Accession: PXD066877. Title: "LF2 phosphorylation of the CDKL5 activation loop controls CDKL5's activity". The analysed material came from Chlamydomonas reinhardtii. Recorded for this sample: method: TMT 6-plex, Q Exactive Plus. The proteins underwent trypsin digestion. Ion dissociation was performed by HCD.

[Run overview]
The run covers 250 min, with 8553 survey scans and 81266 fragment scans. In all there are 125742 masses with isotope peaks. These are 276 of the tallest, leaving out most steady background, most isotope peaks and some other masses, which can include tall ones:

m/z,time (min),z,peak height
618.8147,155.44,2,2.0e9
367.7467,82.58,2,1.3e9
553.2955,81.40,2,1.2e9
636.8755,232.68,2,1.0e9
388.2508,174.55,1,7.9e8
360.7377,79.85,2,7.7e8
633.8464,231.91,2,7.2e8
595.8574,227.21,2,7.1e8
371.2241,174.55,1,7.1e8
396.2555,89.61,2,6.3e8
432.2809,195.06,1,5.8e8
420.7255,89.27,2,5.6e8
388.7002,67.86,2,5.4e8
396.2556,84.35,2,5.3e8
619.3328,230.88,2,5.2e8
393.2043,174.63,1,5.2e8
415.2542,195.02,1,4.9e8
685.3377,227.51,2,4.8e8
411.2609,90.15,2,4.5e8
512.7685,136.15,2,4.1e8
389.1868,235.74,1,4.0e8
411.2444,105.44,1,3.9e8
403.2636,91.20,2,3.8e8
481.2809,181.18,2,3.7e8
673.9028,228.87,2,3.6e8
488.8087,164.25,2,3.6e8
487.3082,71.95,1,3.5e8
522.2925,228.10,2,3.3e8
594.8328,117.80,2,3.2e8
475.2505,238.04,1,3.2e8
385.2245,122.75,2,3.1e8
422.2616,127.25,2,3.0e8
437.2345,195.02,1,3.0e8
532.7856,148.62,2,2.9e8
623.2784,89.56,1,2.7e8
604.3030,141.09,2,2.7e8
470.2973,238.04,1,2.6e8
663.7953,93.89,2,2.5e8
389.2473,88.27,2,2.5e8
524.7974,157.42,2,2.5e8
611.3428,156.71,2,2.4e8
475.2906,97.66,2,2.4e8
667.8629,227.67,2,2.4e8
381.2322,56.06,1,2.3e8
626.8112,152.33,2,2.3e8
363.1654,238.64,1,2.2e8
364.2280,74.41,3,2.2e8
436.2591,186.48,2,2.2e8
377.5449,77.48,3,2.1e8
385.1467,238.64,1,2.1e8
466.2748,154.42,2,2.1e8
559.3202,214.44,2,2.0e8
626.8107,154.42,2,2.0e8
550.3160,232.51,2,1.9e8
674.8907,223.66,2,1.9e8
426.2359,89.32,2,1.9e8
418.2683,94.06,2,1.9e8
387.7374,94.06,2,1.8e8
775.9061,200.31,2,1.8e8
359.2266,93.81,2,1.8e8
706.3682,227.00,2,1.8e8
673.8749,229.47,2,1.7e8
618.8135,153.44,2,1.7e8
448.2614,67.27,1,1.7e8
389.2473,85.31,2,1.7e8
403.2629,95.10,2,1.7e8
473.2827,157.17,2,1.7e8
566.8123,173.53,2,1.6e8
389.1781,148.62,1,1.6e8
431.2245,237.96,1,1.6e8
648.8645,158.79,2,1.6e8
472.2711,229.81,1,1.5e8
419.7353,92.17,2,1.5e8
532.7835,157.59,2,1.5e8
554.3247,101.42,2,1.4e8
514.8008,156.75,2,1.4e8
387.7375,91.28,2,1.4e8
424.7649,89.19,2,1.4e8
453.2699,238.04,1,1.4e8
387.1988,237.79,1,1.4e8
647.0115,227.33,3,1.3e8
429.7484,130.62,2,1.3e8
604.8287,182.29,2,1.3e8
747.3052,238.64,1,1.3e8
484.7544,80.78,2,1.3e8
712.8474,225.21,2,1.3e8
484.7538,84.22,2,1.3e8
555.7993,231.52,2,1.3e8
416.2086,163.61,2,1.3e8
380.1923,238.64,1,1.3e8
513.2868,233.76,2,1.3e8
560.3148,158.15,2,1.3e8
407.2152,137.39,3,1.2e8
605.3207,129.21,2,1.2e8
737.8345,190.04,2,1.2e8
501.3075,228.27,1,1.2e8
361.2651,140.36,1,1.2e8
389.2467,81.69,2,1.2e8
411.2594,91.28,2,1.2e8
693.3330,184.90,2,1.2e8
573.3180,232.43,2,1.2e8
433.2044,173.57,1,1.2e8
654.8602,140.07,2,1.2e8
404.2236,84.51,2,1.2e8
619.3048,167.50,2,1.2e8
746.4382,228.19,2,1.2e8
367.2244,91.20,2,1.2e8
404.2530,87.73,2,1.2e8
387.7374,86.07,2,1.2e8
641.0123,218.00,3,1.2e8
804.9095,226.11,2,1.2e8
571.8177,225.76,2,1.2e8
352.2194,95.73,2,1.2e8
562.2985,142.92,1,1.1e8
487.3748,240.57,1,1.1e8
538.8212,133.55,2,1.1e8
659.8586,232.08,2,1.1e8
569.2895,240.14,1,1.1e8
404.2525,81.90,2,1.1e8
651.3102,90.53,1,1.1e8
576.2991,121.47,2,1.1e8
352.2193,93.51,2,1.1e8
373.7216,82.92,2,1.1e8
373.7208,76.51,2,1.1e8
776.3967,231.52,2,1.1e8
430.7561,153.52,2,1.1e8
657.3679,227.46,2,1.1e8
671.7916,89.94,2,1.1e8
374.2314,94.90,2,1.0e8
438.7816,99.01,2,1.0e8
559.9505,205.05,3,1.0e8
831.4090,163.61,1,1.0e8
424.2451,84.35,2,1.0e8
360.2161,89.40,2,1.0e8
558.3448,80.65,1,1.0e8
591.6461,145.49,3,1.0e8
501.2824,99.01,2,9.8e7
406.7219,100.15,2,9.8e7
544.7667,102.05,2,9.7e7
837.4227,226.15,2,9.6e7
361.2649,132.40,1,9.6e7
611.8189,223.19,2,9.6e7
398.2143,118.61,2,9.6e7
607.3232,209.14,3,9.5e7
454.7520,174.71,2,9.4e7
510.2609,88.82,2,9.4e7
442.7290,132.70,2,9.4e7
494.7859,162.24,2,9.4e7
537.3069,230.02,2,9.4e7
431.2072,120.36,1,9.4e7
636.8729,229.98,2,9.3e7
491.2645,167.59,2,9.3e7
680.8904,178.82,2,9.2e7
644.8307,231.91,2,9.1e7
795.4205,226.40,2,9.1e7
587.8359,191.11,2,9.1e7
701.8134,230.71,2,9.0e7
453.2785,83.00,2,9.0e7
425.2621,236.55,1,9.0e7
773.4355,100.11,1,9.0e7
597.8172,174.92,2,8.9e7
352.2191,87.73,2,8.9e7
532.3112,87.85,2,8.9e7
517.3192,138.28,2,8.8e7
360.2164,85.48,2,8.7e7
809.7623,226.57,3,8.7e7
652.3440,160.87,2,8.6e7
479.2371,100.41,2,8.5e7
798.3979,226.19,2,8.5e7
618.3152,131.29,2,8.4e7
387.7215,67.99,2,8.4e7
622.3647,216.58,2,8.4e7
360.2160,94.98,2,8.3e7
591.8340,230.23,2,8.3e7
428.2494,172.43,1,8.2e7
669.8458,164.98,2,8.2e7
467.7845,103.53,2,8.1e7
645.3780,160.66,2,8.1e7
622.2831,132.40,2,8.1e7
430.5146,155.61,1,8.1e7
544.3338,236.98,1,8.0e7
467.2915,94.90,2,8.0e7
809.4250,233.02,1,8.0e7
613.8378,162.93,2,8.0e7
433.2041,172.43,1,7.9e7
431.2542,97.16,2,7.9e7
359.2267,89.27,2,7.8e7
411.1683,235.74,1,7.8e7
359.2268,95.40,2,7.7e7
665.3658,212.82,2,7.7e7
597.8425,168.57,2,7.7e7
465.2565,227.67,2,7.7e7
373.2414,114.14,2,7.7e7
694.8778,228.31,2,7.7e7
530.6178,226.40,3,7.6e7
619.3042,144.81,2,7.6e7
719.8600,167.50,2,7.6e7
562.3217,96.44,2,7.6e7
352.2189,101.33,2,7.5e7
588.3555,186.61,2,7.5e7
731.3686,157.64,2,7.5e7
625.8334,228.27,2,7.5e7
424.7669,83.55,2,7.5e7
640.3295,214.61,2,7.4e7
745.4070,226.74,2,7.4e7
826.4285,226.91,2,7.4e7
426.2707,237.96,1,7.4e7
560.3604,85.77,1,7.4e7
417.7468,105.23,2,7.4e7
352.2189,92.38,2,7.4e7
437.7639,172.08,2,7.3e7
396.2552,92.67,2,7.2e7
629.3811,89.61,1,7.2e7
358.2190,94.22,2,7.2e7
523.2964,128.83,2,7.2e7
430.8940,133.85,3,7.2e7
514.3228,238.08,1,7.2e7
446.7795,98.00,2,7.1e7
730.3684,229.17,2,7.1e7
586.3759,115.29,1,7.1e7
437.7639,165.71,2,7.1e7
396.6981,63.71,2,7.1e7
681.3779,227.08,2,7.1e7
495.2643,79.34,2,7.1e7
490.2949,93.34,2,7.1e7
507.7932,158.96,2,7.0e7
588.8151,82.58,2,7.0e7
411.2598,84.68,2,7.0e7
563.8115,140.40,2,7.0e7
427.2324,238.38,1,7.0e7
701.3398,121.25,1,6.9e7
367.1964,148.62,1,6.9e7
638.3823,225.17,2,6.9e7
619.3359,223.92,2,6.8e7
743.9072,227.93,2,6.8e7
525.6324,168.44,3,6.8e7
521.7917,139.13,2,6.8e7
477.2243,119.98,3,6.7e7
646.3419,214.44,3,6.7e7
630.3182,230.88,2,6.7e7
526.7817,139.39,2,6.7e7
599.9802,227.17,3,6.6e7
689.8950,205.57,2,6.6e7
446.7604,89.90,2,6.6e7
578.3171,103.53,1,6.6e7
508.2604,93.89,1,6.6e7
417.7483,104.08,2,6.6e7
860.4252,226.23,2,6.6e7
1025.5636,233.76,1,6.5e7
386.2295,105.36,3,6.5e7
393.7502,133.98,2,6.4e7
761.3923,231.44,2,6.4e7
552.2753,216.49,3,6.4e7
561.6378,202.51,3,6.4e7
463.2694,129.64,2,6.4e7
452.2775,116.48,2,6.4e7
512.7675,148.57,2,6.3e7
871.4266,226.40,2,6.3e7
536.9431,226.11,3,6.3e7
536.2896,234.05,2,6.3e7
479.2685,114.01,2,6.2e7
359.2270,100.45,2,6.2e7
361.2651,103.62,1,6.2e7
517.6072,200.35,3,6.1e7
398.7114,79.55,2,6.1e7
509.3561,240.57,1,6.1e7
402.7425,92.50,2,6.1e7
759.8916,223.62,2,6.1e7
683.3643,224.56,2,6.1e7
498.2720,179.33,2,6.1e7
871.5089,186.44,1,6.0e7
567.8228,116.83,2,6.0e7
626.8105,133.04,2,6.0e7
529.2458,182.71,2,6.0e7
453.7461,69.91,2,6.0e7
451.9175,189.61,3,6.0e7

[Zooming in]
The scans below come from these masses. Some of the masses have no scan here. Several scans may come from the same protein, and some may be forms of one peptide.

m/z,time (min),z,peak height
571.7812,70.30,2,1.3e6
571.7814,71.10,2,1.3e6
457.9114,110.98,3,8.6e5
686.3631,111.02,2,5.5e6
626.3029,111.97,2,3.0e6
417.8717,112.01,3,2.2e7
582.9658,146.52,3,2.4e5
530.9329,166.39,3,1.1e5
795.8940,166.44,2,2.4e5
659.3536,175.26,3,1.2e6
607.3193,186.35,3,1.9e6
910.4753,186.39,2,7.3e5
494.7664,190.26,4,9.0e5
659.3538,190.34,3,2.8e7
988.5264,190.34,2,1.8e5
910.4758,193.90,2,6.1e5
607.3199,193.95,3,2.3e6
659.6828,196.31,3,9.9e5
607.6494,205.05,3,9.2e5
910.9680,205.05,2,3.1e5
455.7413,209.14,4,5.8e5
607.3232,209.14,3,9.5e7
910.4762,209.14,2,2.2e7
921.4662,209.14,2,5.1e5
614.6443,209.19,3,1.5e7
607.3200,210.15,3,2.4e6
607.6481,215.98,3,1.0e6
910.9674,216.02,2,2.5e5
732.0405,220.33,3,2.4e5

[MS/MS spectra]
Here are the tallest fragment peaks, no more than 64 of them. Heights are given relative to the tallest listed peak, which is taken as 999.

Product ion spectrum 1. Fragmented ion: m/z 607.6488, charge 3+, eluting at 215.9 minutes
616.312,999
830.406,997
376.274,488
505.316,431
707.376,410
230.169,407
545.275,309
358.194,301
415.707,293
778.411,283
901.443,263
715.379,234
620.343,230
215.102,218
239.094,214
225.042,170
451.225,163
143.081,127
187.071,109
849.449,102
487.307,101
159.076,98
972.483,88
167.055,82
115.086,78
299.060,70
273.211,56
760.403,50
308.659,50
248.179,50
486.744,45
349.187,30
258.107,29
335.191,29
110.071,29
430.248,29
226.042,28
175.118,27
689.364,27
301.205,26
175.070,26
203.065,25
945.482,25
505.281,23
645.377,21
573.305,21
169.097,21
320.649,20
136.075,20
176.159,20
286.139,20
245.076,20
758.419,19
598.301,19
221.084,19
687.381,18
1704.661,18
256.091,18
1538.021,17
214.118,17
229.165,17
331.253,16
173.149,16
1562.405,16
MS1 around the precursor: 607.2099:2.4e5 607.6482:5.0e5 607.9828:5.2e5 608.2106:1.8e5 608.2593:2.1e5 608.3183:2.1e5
Assigned peaks:
mz,ion
376.274,y1
505.316,y2
620.343,y3
707.376,y4
778.411,y5
849.449,y6
301.205,b1
430.248,b2
545.275,b3
616.312,b4
715.379,b5
830.406,b6
901.443,b7
972.483,b8
487.307,y2-H2O
689.364,y4-H2O
760.403,y5-H2O
598.301,b4-H2O
273.211,a1
687.381,a5
115.086,AA-CO internal
143.081,AA internal
159.076,AS internal
175.070,SN(+0.98)-CO internal
187.071,DA internal
203.065,SN(+0.98) internal
214.118,AAA internal
215.102,VD internal
245.076,ED internal
258.107,DAA internal
286.139,DAV internal
230.169,tag ion
Suggested sequence: (+229.16)-AEDAVDAAAASN(+0.98)EK(+229.16) - 99%
From: Fungal lipase-type domain-containing protein (CHLRE_09g390615v5, A0A2K3DE56)

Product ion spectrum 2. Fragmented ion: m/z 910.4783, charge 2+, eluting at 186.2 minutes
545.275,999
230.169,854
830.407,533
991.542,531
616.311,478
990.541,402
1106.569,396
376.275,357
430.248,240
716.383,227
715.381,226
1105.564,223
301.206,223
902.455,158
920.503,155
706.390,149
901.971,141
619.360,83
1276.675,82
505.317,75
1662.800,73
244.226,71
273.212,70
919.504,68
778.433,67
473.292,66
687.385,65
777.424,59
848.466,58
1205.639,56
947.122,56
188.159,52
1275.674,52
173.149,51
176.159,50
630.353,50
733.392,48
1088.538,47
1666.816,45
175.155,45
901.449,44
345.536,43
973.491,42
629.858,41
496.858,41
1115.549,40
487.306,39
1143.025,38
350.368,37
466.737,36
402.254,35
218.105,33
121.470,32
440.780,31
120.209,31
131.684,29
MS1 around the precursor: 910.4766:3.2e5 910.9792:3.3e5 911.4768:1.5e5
Relative to scan 1, the neutral mass is about 0.98 Da lighter. Shared peaks include scan 1's b2, b3, b4, b5, b6, b7, y1 and y2. Shifted by that mass: scan 1's y3 to 619.360, y4 to 706.390, y5 to 777.424, y6 to 848.466.
Assigned peaks:
mz,ion
376.275,y1
505.317,y2
619.360,y3
706.390,y4
777.424,y5
848.466,y6
919.504,y7
990.541,y8
1105.564,y9
1275.674,y11
301.206,b1
430.248,b2
545.275,b3
616.311,b4
715.381,b5
830.407,b6
901.449,b7
487.306,y2-H2O
1088.538,y9-NH3
273.212,a1
402.254,a2
687.385,a5
230.169,tag ion
Suggested sequence: (+229.16)-AEDAVDAAAASNEK(+229.16) - 99%
From: Fungal lipase-type domain-containing protein (CHLRE_09g390615v5, A0A2K3DE56)

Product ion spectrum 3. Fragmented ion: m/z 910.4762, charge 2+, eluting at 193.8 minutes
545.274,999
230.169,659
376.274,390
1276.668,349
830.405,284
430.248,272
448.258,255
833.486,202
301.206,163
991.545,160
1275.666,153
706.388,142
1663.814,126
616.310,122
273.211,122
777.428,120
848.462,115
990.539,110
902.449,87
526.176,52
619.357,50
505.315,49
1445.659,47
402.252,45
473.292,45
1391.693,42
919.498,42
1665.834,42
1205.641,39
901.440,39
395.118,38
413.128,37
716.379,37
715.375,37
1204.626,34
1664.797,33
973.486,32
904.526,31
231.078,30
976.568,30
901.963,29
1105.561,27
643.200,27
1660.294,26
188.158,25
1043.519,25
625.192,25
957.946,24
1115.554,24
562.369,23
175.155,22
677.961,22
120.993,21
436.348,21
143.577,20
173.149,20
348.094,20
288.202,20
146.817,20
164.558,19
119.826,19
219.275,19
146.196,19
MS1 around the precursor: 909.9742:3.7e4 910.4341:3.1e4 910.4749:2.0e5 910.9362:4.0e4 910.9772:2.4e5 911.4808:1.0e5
The same precursor as scan 2, but 8 min later. Shared peaks include scan 2's y3, y4, y5, y6, y7, y8, y9 and y11.
Assigned peaks:
mz,ion
376.274,y1
505.315,y2
619.357,y3
706.388,y4
777.428,y5
848.462,y6
919.498,y7
990.539,y8
1105.561,y9
1204.626,y10
1275.666,y11
301.206,b1
430.248,b2
545.274,b3
616.310,b4
715.375,b5
830.405,b6
901.440,b7
1043.519,b9
273.211,a1
402.252,a2
901.963,precursor-NH3++
230.169,tag ion
Suggested sequence: (+229.16)-AEDAVDAAAASNEK(+229.16) - 99%
From: Fungal lipase-type domain-containing protein (CHLRE_09g390615v5, A0A2K3DE56)

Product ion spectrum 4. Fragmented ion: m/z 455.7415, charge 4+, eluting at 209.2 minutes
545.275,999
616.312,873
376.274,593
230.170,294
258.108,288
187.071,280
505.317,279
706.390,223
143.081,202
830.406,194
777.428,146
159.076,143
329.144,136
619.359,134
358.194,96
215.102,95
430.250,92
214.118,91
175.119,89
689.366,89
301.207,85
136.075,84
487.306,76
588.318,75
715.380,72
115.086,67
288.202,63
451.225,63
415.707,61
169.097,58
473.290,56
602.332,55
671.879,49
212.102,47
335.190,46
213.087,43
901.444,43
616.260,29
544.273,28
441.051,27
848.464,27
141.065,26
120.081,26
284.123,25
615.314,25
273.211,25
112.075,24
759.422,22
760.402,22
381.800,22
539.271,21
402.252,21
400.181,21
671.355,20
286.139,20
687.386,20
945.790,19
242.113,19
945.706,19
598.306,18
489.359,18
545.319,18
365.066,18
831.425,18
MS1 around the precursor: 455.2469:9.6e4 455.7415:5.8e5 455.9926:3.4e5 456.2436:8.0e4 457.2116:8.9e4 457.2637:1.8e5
Same neutral mass as scan 3, at another charge, but 15 min later. Recurring here: that scan's b6, b7, y1, y2, y3, y4, y5 and y6.
Assigned peaks:
mz,ion
376.274,y1
505.317,y2
619.359,y3
706.390,y4
777.428,y5
848.464,y6
301.207,b1
430.250,b2
545.275,b3
616.312,b4
715.380,b5
830.406,b6
901.444,b7
487.306,y2-H2O
602.332,y3-NH3
689.366,y4-NH3
759.422,y5-H2O
760.402,y5-NH3
598.306,b4-H2O
273.211,a1
402.252,a2
588.318,a4
687.386,a5
115.086,AA-CO internal
141.065,AS-H2O internal
143.081,AA internal
159.076,AS internal
187.071,DA internal
214.118,AAA internal
215.102,VD internal
258.108,DAA internal
286.139,DAV internal
329.144,DAAA internal
230.170,tag ion
Suggested sequence: (+229.16)-AEDAVDAAAASNEK(+229.16) - 99%
From: Fungal lipase-type domain-containing protein (CHLRE_09g390615v5, A0A2K3DE56)

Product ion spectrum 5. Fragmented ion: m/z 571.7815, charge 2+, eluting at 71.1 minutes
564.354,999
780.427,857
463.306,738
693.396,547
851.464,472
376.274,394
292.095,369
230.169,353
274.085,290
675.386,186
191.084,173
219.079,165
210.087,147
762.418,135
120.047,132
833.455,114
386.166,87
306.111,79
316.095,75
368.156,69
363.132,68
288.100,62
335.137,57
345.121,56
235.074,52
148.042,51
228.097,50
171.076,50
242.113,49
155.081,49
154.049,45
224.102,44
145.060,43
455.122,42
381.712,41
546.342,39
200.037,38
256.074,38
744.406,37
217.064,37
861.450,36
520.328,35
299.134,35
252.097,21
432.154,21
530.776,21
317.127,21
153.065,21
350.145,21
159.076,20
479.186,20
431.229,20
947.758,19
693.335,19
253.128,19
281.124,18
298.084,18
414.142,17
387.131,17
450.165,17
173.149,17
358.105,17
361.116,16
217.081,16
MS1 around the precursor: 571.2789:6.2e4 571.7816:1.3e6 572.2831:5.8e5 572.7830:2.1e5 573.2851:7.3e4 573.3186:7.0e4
Assigned peaks:
mz,ion
376.274,y1
463.306,y2
564.354,y3
693.396,y4
780.427,y5
851.464,y6
145.060,b2
292.095,b3
363.132,b4
450.165,b5
546.342,y3-H2O
675.386,y4-H2O
762.418,y5-H2O
381.712,y5-H2O++
833.455,y6-H2O
228.097,b3-CH4SO
274.085,b3-H2O
299.134,b4-CH4SO
345.121,b4-H2O
386.166,b5-CH4SO
432.154,b5-H2O
335.137,a4
159.076,AS internal
191.084,M(+15.99)A-CO internal
217.064,SM(+15.99)-H2O internal
217.081,SE internal
219.079,M(+15.99)A internal
235.074,SM(+15.99) internal
288.100,SM(+15.99)A-H2O internal
306.111,SM(+15.99)A internal
230.169,tag ion
Suggested sequence: GSM(+15.99)ASETSK(+229.16) - 99%
From: Fungal lipase-type domain-containing protein (CHLRE_09g390615v5, A0A2K3DE56)

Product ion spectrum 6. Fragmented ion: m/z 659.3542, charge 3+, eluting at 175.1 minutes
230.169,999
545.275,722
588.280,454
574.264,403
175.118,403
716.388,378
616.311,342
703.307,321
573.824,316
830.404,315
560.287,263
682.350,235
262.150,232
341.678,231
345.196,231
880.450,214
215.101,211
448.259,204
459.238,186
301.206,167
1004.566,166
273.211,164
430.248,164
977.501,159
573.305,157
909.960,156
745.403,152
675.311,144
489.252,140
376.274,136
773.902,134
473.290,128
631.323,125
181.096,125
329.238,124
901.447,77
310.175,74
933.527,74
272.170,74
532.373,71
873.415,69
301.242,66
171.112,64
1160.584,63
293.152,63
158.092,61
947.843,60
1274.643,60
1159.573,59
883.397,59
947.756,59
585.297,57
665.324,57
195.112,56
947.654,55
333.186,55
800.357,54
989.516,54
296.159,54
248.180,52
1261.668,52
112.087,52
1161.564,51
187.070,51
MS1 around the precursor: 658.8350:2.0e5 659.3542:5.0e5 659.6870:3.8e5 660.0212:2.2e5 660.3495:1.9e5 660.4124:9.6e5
Compared with scan 2, the neutral mass is about 156.10 Da heavier. The peaks in common include scan 2's b1, b2, b3, b4, b6 and b7. Shifted by that mass: that scan's y1 to 532.373 (y2 here), y5 to 933.527 (y6 here), y6 to 1004.566 (y7 here), y9 to 1261.668 (y10 here).
Assigned peaks:
mz,ion
175.118,y1
532.373,y2
933.527,y6
1004.566,y7
573.824,y9++
1261.668,y10
716.388,y12++
773.902,y13++
301.206,b1
430.248,b2
545.275,b3
616.311,b4
830.404,b6
901.447,b7
158.092,y1-NH3
273.211,a1
112.087,R-NH3 immonium
230.169,tag ion
Suggested sequence: (+229.16)-AEDAVDAAAASNEK(+229.16)R - 99%
From: Fungal lipase-type domain-containing protein (CHLRE_09g390615v5, A0A2K3DE56)

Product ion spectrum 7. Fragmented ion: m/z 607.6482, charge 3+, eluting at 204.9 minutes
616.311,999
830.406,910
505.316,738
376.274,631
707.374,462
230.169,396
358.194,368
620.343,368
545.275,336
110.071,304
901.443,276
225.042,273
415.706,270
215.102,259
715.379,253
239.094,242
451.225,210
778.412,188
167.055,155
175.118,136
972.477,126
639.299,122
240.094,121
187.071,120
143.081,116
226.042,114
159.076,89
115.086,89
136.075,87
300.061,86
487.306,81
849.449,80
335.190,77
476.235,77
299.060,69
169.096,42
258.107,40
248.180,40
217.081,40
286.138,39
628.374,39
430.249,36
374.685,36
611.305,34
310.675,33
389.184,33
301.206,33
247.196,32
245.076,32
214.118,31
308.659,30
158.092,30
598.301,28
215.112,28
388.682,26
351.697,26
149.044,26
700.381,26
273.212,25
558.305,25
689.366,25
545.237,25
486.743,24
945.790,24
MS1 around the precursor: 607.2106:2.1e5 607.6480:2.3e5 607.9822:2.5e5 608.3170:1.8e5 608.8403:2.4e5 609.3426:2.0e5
Same precursor as scan 1, but 11 min earlier. Shared peaks include that scan's b7, b8, y1, y2, y3, y4, y5 and y6.
Assigned peaks:
mz,ion
376.274,y1
505.316,y2
620.343,y3
310.675,y3++
707.374,y4
778.412,y5
849.449,y6
301.206,b1
430.249,b2
545.275,b3
616.311,b4
715.379,b5
830.406,b6
901.443,b7
972.477,b8
487.306,y2-H2O
689.366,y4-H2O
598.301,b4-H2O
273.212,a1
115.086,AA-CO internal
143.081,AA internal
159.076,AS internal
187.071,DA internal
214.118,AAA internal
215.102,VD internal
217.081,ED-CO internal
245.076,ED internal
258.107,DAA internal
286.138,DAV internal
230.169,tag ion
Suggested sequence: (+229.16)-AEDAVDAAAASN(+0.98)EK(+229.16) - 99%
From: Fungal lipase-type domain-containing protein (CHLRE_09g390615v5, A0A2K3DE56)

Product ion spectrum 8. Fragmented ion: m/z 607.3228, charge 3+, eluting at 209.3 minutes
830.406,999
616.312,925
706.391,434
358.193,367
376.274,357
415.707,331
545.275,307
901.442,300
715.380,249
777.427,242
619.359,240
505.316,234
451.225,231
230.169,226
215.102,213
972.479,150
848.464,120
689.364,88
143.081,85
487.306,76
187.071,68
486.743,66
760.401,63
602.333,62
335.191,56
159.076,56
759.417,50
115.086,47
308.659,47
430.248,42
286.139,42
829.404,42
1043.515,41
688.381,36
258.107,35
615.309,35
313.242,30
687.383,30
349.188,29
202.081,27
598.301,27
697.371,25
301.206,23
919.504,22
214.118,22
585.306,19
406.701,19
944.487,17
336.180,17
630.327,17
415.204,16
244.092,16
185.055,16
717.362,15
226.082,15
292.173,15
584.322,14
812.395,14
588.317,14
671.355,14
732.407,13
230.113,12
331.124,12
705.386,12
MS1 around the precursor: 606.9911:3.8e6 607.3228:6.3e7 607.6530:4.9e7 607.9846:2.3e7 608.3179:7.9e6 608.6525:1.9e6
The same neutral mass as scan 2, in a different charge state, but 23 min later. Shared peaks include scan 2's b7, y1, y2, y3, y4, y5, y6 and y7.
Assigned peaks:
mz,ion
376.274,y1
505.316,y2
619.359,y3
706.391,y4
777.427,y5
848.464,y6
919.504,y7
301.206,b1
430.248,b2
545.275,b3
616.312,b4
715.380,b5
830.406,b6
901.442,b7
972.479,b8
1043.515,b9
487.306,y2-H2O
602.333,y3-NH3
688.381,y4-H2O
689.364,y4-NH3
759.417,y5-H2O
760.401,y5-NH3
598.301,b4-H2O
697.371,b5-H2O
812.395,b6-H2O
588.317,a4
687.383,a5
944.487,a8
115.086,AA-CO internal
143.081,AA internal
159.076,AS internal
187.071,DA internal
202.081,SN internal
214.118,AAA internal
215.102,VD internal
226.082,NE-H2O internal
230.113,AAS internal
244.092,NE internal
258.107,DAA internal
286.139,DAV internal
331.124,SNE internal
230.169,tag ion
Suggested sequence: (+229.16)-AEDAVDAAAASNEK(+229.16) - 90%
From: Fungal lipase-type domain-containing protein (CHLRE_09g390615v5, A0A2K3DE56)

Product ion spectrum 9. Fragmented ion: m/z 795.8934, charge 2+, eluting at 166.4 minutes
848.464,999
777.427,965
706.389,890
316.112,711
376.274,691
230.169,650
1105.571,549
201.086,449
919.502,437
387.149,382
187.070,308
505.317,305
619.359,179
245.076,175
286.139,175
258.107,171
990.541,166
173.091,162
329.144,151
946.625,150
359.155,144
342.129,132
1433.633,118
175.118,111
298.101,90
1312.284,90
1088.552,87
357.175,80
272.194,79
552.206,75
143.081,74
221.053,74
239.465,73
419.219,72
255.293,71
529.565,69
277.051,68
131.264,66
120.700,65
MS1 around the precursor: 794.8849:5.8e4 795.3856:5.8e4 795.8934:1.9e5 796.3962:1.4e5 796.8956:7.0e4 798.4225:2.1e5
Against scan 4, the neutral mass is about 229.16 Da lighter. The peaks in common include scan 4's y1, y2, y3, y4, y5 and y6. Shifted by that mass: that scan's b2 to 201.086, b3 to 316.112, b4 to 387.149.
Assigned peaks:
mz,ion
376.274,y1
505.317,y2
619.359,y3
706.389,y4
777.427,y5
848.464,y6
919.502,y7
990.541,y8
1105.571,y9
201.086,b2
316.112,b3
387.149,b4
298.101,b3-H2O
173.091,a2
359.155,a4
143.081,AA internal
187.070,DA internal
245.076,ED internal
258.107,DAA internal
286.139,DAV internal
329.144,DAAA internal
357.175,AVDA internal
230.169,tag ion
Suggested sequence: AEDAVDAAAASNEK(+229.16) - 99%
From: Fungal lipase-type domain-containing protein (CHLRE_09g390615v5, A0A2K3DE56)

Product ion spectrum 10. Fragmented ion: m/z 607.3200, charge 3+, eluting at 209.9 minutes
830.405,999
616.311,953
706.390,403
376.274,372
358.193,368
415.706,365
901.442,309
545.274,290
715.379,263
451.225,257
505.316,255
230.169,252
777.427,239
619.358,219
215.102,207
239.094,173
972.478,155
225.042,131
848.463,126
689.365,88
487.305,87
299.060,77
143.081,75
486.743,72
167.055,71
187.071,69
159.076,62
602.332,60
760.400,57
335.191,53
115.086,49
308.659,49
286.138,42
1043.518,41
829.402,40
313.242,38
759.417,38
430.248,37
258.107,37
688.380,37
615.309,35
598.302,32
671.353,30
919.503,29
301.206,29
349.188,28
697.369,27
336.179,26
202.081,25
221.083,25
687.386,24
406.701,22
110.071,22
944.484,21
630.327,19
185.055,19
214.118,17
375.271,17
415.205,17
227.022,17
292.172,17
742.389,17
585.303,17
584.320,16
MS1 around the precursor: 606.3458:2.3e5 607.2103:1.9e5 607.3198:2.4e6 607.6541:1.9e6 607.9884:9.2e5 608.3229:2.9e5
Same neutral mass as scan 3, at another charge, but 16 min later. Shared peaks include scan 3's b9, y1, y2, y3, y4, y5, y6 and y7.
Assigned peaks:
mz,ion
376.274,y1
505.316,y2
619.358,y3
706.390,y4
777.427,y5
848.463,y6
919.503,y7
301.206,b1
430.248,b2
545.274,b3
616.311,b4
715.379,b5
830.405,b6
901.442,b7
972.478,b8
1043.518,b9
487.305,y2-H2O
602.332,y3-NH3
688.380,y4-H2O
689.365,y4-NH3
759.417,y5-H2O
760.400,y5-NH3
598.302,b4-H2O
697.369,b5-H2O
687.386,a5
944.484,a8
115.086,AA-CO internal
143.081,AA internal
159.076,AS internal
187.071,DA internal
202.081,SN internal
214.118,AAA internal
215.102,VD internal
258.107,DAA internal
286.138,DAV internal
230.169,tag ion
Suggested sequence: (+229.16)-AEDAVDAAAASNEK(+229.16) - 99%
From: Fungal lipase-type domain-containing protein (CHLRE_09g390615v5, A0A2K3DE56)

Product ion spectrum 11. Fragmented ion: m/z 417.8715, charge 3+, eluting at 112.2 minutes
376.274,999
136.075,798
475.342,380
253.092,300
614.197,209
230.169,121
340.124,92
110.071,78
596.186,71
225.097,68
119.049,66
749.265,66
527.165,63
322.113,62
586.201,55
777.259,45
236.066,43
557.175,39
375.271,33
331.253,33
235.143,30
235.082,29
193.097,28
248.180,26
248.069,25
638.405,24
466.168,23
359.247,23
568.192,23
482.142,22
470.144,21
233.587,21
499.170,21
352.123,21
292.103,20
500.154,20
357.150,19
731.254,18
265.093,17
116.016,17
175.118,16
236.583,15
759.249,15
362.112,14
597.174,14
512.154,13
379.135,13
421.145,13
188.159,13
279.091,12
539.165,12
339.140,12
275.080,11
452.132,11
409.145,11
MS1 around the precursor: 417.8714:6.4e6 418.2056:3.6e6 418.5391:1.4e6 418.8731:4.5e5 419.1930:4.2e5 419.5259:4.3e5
Assigned peaks:
mz,ion
376.274,y1
475.342,y2
638.405,y3
253.092,b2
340.124,b3
500.154,b4
557.175,b5
279.091,b5++
614.197,b6
777.259,b7
359.247,y1-NH3
235.082,b2-H2O
322.113,b3-H2O
482.142,b4-H2O
539.165,b5-H2O
596.186,b6-H2O
759.249,b7-H2O
225.097,a2
586.201,a6
749.265,a7
248.069,SC(+57.02) internal
275.080,C(+57.02)GG internal
362.112,SC(+57.02)GG internal
110.071,H immonium
136.075,Y immonium
230.169,tag ion
Suggested sequence: DHSC(+57.02)GGYVK(+229.16) - 99%
From: Fungal lipase-type domain-containing protein (CHLRE_09g390615v5, A0A2K3DE56)

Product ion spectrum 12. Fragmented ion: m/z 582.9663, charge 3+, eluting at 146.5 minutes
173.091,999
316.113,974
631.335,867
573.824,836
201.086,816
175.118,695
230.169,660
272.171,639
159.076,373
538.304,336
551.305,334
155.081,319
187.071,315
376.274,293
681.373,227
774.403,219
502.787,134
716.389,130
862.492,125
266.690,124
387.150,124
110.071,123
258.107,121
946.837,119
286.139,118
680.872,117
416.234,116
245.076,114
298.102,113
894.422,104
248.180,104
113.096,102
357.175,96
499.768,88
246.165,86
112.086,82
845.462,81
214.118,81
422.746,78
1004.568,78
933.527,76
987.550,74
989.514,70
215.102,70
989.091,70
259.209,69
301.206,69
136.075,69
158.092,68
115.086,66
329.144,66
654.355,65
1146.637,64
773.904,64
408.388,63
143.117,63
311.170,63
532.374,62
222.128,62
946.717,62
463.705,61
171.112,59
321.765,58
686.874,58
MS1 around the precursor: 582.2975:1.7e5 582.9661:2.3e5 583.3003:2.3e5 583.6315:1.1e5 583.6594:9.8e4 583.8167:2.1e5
Against scan 6, the neutral mass is about 229.16 Da lighter. Recurring here: that scan's y1, y2, y6, y7, y9++, y12++ and y13++. Moved by the same mass: scan 6's b2 to 201.086, b3 to 316.113, b4 to 387.150.
Assigned peaks:
mz,ion
175.118,y1
532.374,y2
266.690,y2++
862.492,y5
933.527,y6
1004.568,y7
502.787,y7++
538.304,y8++
1146.637,y9
573.824,y9++
631.335,y10++
680.872,y11++
716.389,y12++
773.904,y13++
201.086,b2
316.113,b3
387.150,b4
158.092,y1-NH3
845.462,y5-NH3
422.746,y5-H2O++
298.102,b3-H2O
173.091,a2
143.117,AV-CO internal
159.076,AS internal
171.112,AV internal
187.071,DA internal
214.118,AAA internal
215.102,VD internal
245.076,ED internal
258.107,DAA internal
286.139,DAV internal
329.144,DAAA internal
357.175,AVDA internal
112.086,R-NH3 immonium
230.169,tag ion
Suggested sequence: AEDAVDAAAASNEK(+229.16)R - 99%
From: Fungal lipase-type domain-containing protein (CHLRE_09g390615v5, A0A2K3DE56)

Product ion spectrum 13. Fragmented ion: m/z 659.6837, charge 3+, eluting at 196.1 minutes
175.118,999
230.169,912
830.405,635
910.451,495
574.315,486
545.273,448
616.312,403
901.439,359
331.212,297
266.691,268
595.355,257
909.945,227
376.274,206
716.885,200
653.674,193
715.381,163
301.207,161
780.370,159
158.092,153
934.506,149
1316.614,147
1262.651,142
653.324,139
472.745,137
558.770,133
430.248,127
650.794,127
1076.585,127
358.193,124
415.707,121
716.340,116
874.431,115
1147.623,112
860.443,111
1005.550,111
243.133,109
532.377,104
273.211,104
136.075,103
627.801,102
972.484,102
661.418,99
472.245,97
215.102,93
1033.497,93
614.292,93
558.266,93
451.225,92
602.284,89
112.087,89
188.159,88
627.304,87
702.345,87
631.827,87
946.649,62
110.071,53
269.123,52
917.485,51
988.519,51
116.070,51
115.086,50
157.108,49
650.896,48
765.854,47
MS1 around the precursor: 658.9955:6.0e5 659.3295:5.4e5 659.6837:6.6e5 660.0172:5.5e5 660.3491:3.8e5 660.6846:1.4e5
Against scan 6, the neutral mass is about 0.99 Da heavier. The peaks in common include that scan's b1, b2, b3, b4, b6, b7, y1 and y2. Moved by the same mass, divided by the ion's charge: that scan's y6 to 934.506, y7 to 1005.550, y9++ to 574.315, y10 to 1262.651, y12++ to 716.885.
Assigned peaks:
mz,ion
175.118,y1
532.377,y2
266.691,y2++
661.418,y3
331.212,y3++
934.506,y6
1005.550,y7
1076.585,y8
1147.623,y9
574.315,y9++
1262.651,y10
631.827,y10++
716.885,y12++
301.207,b1
430.248,b2
545.273,b3
616.312,b4
715.381,b5
830.405,b6
901.439,b7
972.484,b8
1316.614,b12
157.108,y1-H2O
158.092,y1-NH3
917.485,y6-NH3
988.519,y7-NH3
273.211,a1
653.674,precursor-H2O+++
215.102,VD internal
112.087,R-NH3 immonium
230.169,tag ion
Suggested sequence: (+229.16)-AEDAVDAAAASN(+0.98)EK(+229.16)R - 98%
From: Fungal lipase-type domain-containing protein (CHLRE_09g390615v5, A0A2K3DE56)

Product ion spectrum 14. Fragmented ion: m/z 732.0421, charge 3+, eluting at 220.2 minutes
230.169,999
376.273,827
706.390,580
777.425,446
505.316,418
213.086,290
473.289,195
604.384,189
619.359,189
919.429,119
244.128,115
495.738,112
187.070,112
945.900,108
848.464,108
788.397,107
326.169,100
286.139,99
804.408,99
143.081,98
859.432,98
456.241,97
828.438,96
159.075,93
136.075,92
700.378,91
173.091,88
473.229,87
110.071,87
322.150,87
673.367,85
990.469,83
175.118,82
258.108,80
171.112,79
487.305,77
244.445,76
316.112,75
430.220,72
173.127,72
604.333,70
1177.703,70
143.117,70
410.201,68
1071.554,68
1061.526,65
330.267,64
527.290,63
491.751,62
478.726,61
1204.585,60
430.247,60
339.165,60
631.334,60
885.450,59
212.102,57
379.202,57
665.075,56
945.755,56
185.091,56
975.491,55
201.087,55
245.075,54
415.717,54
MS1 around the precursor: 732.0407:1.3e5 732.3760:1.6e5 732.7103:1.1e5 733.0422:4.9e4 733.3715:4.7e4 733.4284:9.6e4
Compared with scan 8, the neutral mass is about 374.16 Da heavier. The peaks in common include that scan's y1, y2, y3, y4, y5 and y6. Moved by the same mass: scan 8's b2 to 804.408 (b5 here), b3 to 919.429 (b6 here), b4 to 990.469 (b7 here).
Assigned peaks:
mz,ion
376.273,y1
505.316,y2
619.359,y3
706.390,y4
777.425,y5
848.464,y6
604.333,b3
804.408,b5
919.429,b6
990.469,b7
495.738,b7++
487.305,y2-H2O
258.108,DAA internal
286.139,DAV internal
316.112,AED internal
673.367,DK(+229.16)AE internal
230.169,tag ion
Suggested sequence: MDK(+229.16)AEDAVDAAAASNEK(+229.16) - 99%
From: Fungal lipase-type domain-containing protein (CHLRE_09g390615v5, A0A2K3DE56)

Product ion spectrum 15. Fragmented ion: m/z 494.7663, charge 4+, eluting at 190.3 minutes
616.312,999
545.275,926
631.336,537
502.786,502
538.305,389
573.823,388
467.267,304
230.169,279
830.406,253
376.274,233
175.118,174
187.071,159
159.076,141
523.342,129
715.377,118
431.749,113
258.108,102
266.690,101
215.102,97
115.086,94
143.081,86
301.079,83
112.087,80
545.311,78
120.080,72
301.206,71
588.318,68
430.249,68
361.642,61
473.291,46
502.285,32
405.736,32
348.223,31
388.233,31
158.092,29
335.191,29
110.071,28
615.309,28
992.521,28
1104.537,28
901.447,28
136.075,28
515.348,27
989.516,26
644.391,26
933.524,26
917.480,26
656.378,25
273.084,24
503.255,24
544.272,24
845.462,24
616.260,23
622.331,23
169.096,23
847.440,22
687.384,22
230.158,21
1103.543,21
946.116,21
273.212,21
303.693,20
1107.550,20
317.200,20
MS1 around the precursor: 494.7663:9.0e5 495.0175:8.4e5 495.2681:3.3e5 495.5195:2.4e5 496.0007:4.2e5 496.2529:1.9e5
Same neutral mass as scan 6, at another charge, but 15 min later. The peaks in common include that scan's b2, b3, b4, b6, b7, y1, y6 and y9++.
Assigned peaks:
mz,ion
175.118,y1
266.690,y2++
388.233,y4++
431.749,y5++
933.524,y6
467.267,y6++
502.786,y7++
538.305,y8++
573.823,y9++
631.336,y10++
301.206,b1
430.249,b2
545.275,b3
616.312,b4
715.377,b5
830.406,b6
901.447,b7
158.092,y1-NH3
515.348,y2-NH3
644.391,y3-NH3
845.462,y5-NH3
622.331,y10-H2O++
273.212,a1
588.318,a4
687.384,a5
115.086,AA-CO internal
143.081,AA internal
159.076,AS internal
187.071,DA internal
215.102,VD internal
258.108,DAA internal
112.087,R-NH3 immonium
230.169,tag ion
Suggested sequence: (+229.16)-AEDAVDAAAASNEK(+229.16)R - 99%
From: Fungal lipase-type domain-containing protein (CHLRE_09g390615v5, A0A2K3DE56)

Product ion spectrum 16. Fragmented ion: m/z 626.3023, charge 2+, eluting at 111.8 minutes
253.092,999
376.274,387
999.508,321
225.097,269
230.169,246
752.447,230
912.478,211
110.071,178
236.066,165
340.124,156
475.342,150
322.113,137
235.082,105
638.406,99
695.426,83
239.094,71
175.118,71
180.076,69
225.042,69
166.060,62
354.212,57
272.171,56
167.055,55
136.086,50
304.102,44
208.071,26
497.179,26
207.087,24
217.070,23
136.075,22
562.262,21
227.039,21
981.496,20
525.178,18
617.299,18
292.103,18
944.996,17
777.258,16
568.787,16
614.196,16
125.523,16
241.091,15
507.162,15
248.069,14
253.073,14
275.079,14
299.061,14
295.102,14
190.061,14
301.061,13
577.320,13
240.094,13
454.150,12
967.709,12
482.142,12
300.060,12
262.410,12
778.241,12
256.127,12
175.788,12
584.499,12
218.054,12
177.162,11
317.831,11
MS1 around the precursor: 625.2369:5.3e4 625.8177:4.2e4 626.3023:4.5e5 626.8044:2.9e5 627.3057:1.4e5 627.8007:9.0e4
Same neutral mass as scan 11, at another charge and at about the same time. Recurring here: that scan's b2, b3, b6, b7, y1, y2 and y3.
Assigned peaks:
mz,ion
376.274,y1
475.342,y2
638.406,y3
695.426,y4
752.447,y5
912.478,y6
999.508,y7
568.787,y8++
253.092,b2
340.124,b3
614.196,b6
777.258,b7
981.496,y7-H2O
235.082,b2-H2O
322.113,b3-H2O
482.142,b4-H2O
225.097,a2
617.299,precursor-H2O++
248.069,SC(+57.02) internal
275.079,C(+57.02)GG internal
110.071,H immonium
136.075,Y immonium
230.169,tag ion
Suggested sequence: DHSC(+57.02)GGYVK(+229.16) - 99%
From: Fungal lipase-type domain-containing protein (CHLRE_09g390615v5, A0A2K3DE56)

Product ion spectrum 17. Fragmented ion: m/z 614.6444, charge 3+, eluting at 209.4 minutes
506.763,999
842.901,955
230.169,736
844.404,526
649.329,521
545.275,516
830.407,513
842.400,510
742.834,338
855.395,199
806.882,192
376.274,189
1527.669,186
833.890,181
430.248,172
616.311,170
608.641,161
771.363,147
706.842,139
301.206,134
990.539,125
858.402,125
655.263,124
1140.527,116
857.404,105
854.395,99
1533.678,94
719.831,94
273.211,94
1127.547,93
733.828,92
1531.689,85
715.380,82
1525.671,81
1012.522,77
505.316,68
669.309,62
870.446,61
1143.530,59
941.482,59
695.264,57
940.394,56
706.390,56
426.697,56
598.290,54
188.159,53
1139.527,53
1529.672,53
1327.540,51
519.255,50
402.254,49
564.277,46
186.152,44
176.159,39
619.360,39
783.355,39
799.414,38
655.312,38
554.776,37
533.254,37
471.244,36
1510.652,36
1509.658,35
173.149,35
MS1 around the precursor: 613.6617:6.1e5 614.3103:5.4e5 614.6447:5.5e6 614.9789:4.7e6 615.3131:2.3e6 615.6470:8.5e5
Assigned peaks: -
Suggested sequence: unidentified

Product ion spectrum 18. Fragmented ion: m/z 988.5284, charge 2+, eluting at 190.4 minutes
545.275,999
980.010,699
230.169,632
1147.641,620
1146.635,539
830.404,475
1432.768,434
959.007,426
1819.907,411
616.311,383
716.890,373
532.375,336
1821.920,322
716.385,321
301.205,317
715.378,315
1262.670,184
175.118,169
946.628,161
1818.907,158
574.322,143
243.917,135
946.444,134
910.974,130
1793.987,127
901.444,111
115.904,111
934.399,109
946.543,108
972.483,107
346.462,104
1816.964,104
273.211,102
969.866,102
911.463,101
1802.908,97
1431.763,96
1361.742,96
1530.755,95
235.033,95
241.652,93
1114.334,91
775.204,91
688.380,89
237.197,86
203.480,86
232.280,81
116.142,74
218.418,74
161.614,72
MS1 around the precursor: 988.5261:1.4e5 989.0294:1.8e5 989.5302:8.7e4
The same neutral mass as scan 6, in a different charge state, but 15 min later. The peaks in common include scan 6's b1, b3, b4, b6, b7, y1, y2 and y12++.
Assigned peaks:
mz,ion
175.118,y1
532.375,y2
1146.635,y9
1431.763,y12
716.385,y12++
301.205,b1
545.275,b3
616.311,b4
715.378,b5
830.404,b6
901.444,b7
972.483,b8
273.211,a1
980.010,precursor-NH3++
688.380,SNEK(+229.16) internal
230.169,tag ion
716.890,y12++ 13C
1147.641,y9 13C
Suggested sequence: (+229.16)-AEDAVDAAAASNEK(+229.16)R - 99%
From: Fungal lipase-type domain-containing protein (CHLRE_09g390615v5, A0A2K3DE56)

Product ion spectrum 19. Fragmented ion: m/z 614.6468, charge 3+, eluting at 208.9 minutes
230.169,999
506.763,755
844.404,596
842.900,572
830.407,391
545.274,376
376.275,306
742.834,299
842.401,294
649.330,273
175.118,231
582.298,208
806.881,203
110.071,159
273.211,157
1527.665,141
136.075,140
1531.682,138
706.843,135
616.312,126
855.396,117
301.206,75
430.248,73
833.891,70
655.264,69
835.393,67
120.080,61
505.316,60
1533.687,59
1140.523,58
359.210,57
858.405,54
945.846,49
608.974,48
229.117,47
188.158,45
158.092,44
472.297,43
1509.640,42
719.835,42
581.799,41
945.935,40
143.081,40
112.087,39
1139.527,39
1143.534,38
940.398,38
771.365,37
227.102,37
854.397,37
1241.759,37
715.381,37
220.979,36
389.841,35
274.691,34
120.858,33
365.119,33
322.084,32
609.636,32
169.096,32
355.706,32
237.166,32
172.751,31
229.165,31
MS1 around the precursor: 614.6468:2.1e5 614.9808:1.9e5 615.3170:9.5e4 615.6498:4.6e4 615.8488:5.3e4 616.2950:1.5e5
Compared with scan 8, this peptide measures about 21.97 Da heavier. Recurring here: that scan's b1, b2, b3, b4, b5, b6 and y1.
Assigned peaks:
mz,ion
376.275,y1
506.763,y8++
649.330,y11++
706.843,y12++
771.365,y13++
301.206,b1
430.248,b2
545.274,b3
616.312,b4
715.381,b5
830.407,b6
273.211,a1
608.974,precursor-NH3+++
230.169,tag ion
Suggested sequence: (+229.16)-AEDAVDAAAASNEK(+229.16) + a sodium ion in place of a proton (+21.982 Da) (site open) - 90%
From: Fungal lipase-type domain-containing protein (CHLRE_09g390615v5, A0A2K3DE56)

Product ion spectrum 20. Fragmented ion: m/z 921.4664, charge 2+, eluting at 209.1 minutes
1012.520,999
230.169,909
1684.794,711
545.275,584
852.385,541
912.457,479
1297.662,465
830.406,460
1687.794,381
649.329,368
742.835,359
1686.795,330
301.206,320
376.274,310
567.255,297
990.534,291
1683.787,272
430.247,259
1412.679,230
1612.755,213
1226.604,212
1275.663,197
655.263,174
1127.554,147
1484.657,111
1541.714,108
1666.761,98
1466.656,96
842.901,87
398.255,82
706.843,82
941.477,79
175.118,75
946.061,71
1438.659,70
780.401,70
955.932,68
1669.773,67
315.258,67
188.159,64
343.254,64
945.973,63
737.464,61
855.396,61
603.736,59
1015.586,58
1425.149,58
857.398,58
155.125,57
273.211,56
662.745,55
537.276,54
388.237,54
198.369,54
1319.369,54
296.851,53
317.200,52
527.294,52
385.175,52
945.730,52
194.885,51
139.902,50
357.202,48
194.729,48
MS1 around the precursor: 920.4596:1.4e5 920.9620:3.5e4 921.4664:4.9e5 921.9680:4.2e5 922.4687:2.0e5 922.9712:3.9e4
Same neutral mass as scan 19, at another charge and at about the same time. Recurring here: scan 19's b1, b2, b3, b6, y1, y11++ and y12++.
Assigned peaks:
mz,ion
376.274,y1
527.294,y2
941.477,y7
1012.520,y8
1127.554,y9
1226.604,y10
1297.662,y11
649.329,y11++
1412.679,y12
706.843,y12++
1541.714,y13
301.206,b1
430.247,b2
545.275,b3
830.406,b6
1466.656,b13
273.211,a1
1438.659,a13
912.457,precursor-H2O++
230.169,tag ion
Suggested sequence: (+229.16)-AEDAVDAAAASNEK(+229.16) plus a sodium ion in place of a proton (+21.982 Da), site not determined - 90%
From: Fungal lipase-type domain-containing protein (CHLRE_09g390615v5, A0A2K3DE56)

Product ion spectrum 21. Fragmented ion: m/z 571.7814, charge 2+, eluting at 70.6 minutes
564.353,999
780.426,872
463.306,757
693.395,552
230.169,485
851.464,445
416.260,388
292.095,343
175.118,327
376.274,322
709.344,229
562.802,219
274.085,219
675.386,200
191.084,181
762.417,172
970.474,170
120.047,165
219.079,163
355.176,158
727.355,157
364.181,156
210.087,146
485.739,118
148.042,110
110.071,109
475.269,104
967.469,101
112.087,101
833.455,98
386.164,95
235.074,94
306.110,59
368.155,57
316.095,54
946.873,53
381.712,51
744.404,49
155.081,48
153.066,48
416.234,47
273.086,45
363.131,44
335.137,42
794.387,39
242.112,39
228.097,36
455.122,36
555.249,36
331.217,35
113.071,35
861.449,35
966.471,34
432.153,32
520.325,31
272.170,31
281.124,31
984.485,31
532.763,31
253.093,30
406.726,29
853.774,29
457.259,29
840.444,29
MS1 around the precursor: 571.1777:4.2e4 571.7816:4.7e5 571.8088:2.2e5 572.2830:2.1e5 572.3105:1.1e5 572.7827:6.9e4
The same precursor as scan 5. Shared peaks include that scan's b3, b4, y1, y2, y3, y4, y5 and y6.
Assigned peaks:
mz,ion
376.274,y1
463.306,y2
564.353,y3
693.395,y4
780.426,y5
851.464,y6
292.095,b3
363.131,b4
675.386,y4-H2O
762.417,y5-H2O
381.712,y5-H2O++
833.455,y6-H2O
228.097,b3-CH4SO
274.085,b3-H2O
386.164,b5-CH4SO
432.153,b5-H2O
335.137,a4
191.084,M(+15.99)A-CO internal
219.079,M(+15.99)A internal
235.074,SM(+15.99) internal
306.110,SM(+15.99)A internal
230.169,tag ion
Suggested sequence: GSM(+15.99)ASETSK(+229.16) - 99%
From: Fungal lipase-type domain-containing protein (CHLRE_09g390615v5, A0A2K3DE56)

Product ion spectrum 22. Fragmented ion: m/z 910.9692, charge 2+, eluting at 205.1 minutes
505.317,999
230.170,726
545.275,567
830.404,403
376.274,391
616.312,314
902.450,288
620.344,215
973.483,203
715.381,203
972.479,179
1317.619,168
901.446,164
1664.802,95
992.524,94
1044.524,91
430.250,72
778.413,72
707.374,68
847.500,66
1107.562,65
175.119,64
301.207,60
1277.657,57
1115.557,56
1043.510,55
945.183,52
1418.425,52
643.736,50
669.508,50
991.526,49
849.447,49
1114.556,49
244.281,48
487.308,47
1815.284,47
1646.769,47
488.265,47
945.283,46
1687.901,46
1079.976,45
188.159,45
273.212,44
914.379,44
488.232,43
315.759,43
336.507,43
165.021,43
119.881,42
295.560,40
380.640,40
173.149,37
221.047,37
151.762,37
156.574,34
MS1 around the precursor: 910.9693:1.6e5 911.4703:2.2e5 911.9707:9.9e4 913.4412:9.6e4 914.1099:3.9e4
The same neutral mass as scan 1, at another charge, but 11 min earlier. Shared peaks include scan 1's b7, b8, y1, y2, y3, y4, y5 and y6.
Assigned peaks:
mz,ion
376.274,y1
505.317,y2
620.344,y3
707.374,y4
778.413,y5
849.447,y6
991.526,y8
301.207,b1
430.250,b2
545.275,b3
616.312,b4
715.381,b5
830.404,b6
901.446,b7
972.479,b8
1043.510,b9
1114.556,b10
487.308,y2-H2O
273.212,a1
902.450,precursor-NH3++
230.170,tag ion
973.483,b8 13C
1115.557,b10 13C
Suggested sequence: (+229.16)-AEDAVDAAAASN(+0.98)EK(+229.16) - 99%
From: Fungal lipase-type domain-containing protein (CHLRE_09g390615v5, A0A2K3DE56)

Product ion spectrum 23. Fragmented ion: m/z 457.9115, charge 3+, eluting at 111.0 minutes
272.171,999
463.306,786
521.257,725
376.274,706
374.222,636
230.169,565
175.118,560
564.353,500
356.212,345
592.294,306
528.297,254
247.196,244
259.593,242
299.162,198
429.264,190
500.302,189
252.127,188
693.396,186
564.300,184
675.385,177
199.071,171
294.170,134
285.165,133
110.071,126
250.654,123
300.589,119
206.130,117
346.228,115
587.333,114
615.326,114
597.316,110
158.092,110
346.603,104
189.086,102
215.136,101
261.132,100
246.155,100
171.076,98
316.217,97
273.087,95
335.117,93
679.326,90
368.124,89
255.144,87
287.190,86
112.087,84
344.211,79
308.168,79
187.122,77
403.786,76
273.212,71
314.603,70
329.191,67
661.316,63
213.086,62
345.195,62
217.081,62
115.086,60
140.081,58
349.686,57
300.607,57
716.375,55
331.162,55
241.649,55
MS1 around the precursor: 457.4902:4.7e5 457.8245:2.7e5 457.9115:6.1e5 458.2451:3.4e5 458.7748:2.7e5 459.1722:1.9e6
Against scan 5, this peptide measures about 229.16 Da heavier. The peaks in common include scan 5's y1, y2, y3 and y4. Moved by the same mass: scan 5's b2 to 374.222, b3 to 521.257, b4 to 592.294, b5 to 679.326.
Assigned peaks:
mz,ion
376.274,y1
463.306,y2
564.353,y3
693.396,y4
287.190,b1
374.222,b2
521.257,b3
592.294,b4
679.326,b5
675.385,y4-H2O
356.212,b2-H2O
528.297,b4-CH4SO
615.326,b5-CH4SO
661.316,b5-H2O
346.228,a2
564.300,a4
230.169,tag ion
Suggested sequence: (+229.16)-GSM(+15.99)ASETSK(+229.16) - 99%
From: Fungal lipase-type domain-containing protein (CHLRE_09g390615v5, A0A2K3DE56)

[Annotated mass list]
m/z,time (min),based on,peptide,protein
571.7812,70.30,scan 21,GSM(+15.99)ASETSK(+229.16),Fungal lipase-type domain-containing protein (A0A2K3DE56)
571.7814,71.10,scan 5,GSM(+15.99)ASETSK(+229.16),Fungal lipase-type domain-containing protein (A0A2K3DE56)
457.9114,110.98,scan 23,(+229.16)-GSM(+15.99)ASETSK(+229.16),Fungal lipase-type domain-containing protein (A0A2K3DE56)
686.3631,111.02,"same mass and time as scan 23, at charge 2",(+229.16)-GSM(+15.99)ASETSK(+229.16),Fungal lipase-type domain-containing protein (A0A2K3DE56)
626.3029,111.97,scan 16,DHSC(+57.02)GGYVK(+229.16),Fungal lipase-type domain-containing protein (A0A2K3DE56)
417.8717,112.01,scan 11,DHSC(+57.02)GGYVK(+229.16),Fungal lipase-type domain-containing protein (A0A2K3DE56)
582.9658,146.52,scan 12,AEDAVDAAAASNEK(+229.16)R,Fungal lipase-type domain-containing protein (A0A2K3DE56)
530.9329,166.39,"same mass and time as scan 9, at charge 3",AEDAVDAAAASNEK(+229.16),Fungal lipase-type domain-containing protein (A0A2K3DE56)
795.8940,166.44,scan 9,AEDAVDAAAASNEK(+229.16),Fungal lipase-type domain-containing protein (A0A2K3DE56)
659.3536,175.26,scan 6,(+229.16)-AEDAVDAAAASNEK(+229.16)R,Fungal lipase-type domain-containing protein (A0A2K3DE56)
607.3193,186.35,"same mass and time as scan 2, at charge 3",(+229.16)-AEDAVDAAAASNEK(+229.16),Fungal lipase-type domain-containing protein (A0A2K3DE56)
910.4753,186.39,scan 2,(+229.16)-AEDAVDAAAASNEK(+229.16),Fungal lipase-type domain-containing protein (A0A2K3DE56)
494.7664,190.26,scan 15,(+229.16)-AEDAVDAAAASNEK(+229.16)R,Fungal lipase-type domain-containing protein (A0A2K3DE56)
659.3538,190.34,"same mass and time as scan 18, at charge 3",(+229.16)-AEDAVDAAAASNEK(+229.16)R,Fungal lipase-type domain-containing protein (A0A2K3DE56)
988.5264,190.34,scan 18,(+229.16)-AEDAVDAAAASNEK(+229.16)R,Fungal lipase-type domain-containing protein (A0A2K3DE56)
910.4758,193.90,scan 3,(+229.16)-AEDAVDAAAASNEK(+229.16),Fungal lipase-type domain-containing protein (A0A2K3DE56)
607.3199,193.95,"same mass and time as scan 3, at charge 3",(+229.16)-AEDAVDAAAASNEK(+229.16),Fungal lipase-type domain-containing protein (A0A2K3DE56)
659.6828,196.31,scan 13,(+229.16)-AEDAVDAAAASN(+0.98)EK(+229.16)R,Fungal lipase-type domain-containing protein (A0A2K3DE56)
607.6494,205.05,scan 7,(+229.16)-AEDAVDAAAASN(+0.98)EK(+229.16),Fungal lipase-type domain-containing protein (A0A2K3DE56)
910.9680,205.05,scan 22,(+229.16)-AEDAVDAAAASN(+0.98)EK(+229.16),Fungal lipase-type domain-containing protein (A0A2K3DE56)
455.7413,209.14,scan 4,(+229.16)-AEDAVDAAAASNEK(+229.16),Fungal lipase-type domain-containing protein (A0A2K3DE56)
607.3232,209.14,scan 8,(+229.16)-AEDAVDAAAASNEK(+229.16),Fungal lipase-type domain-containing protein (A0A2K3DE56)
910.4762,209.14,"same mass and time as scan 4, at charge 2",(+229.16)-AEDAVDAAAASNEK(+229.16),Fungal lipase-type domain-containing protein (A0A2K3DE56)
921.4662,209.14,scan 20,"(+229.16)-AEDAVDAAAASNEK(+229.16) and a sodium ion in place of a proton (+21.982 Da), position not fixed by the fragments",Fungal lipase-type domain-containing protein (A0A2K3DE56)
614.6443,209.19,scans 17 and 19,(+229.16)-AEDAVDAAAASNEK(+229.16) with a sodium ion in place of a proton (+21.982 Da); the site is not settled,Fungal lipase-type domain-containing protein (A0A2K3DE56)
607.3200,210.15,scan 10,(+229.16)-AEDAVDAAAASNEK(+229.16),Fungal lipase-type domain-containing protein (A0A2K3DE56)
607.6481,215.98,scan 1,(+229.16)-AEDAVDAAAASN(+0.98)EK(+229.16),Fungal lipase-type domain-containing protein (A0A2K3DE56)
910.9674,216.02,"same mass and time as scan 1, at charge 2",(+229.16)-AEDAVDAAAASN(+0.98)EK(+229.16),Fungal lipase-type domain-containing protein (A0A2K3DE56)
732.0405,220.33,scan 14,MDK(+229.16)AEDAVDAAAASNEK(+229.16),Fungal lipase-type domain-containing protein (A0A2K3DE56)

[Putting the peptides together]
- Scans 1, 2, 3, 4, 5, 6, 7, 8, 9, 10, 11, 12, 13, 14, 15, 16, 18, 19, 20, 21, 22 and 23: 5 peptides of Fungal lipase-type domain-containing protein (CHLRE_09g390615v5, A0A2K3DE56). These scans cover residues 402-419, 444-452 and 462-470 of its 483 residues.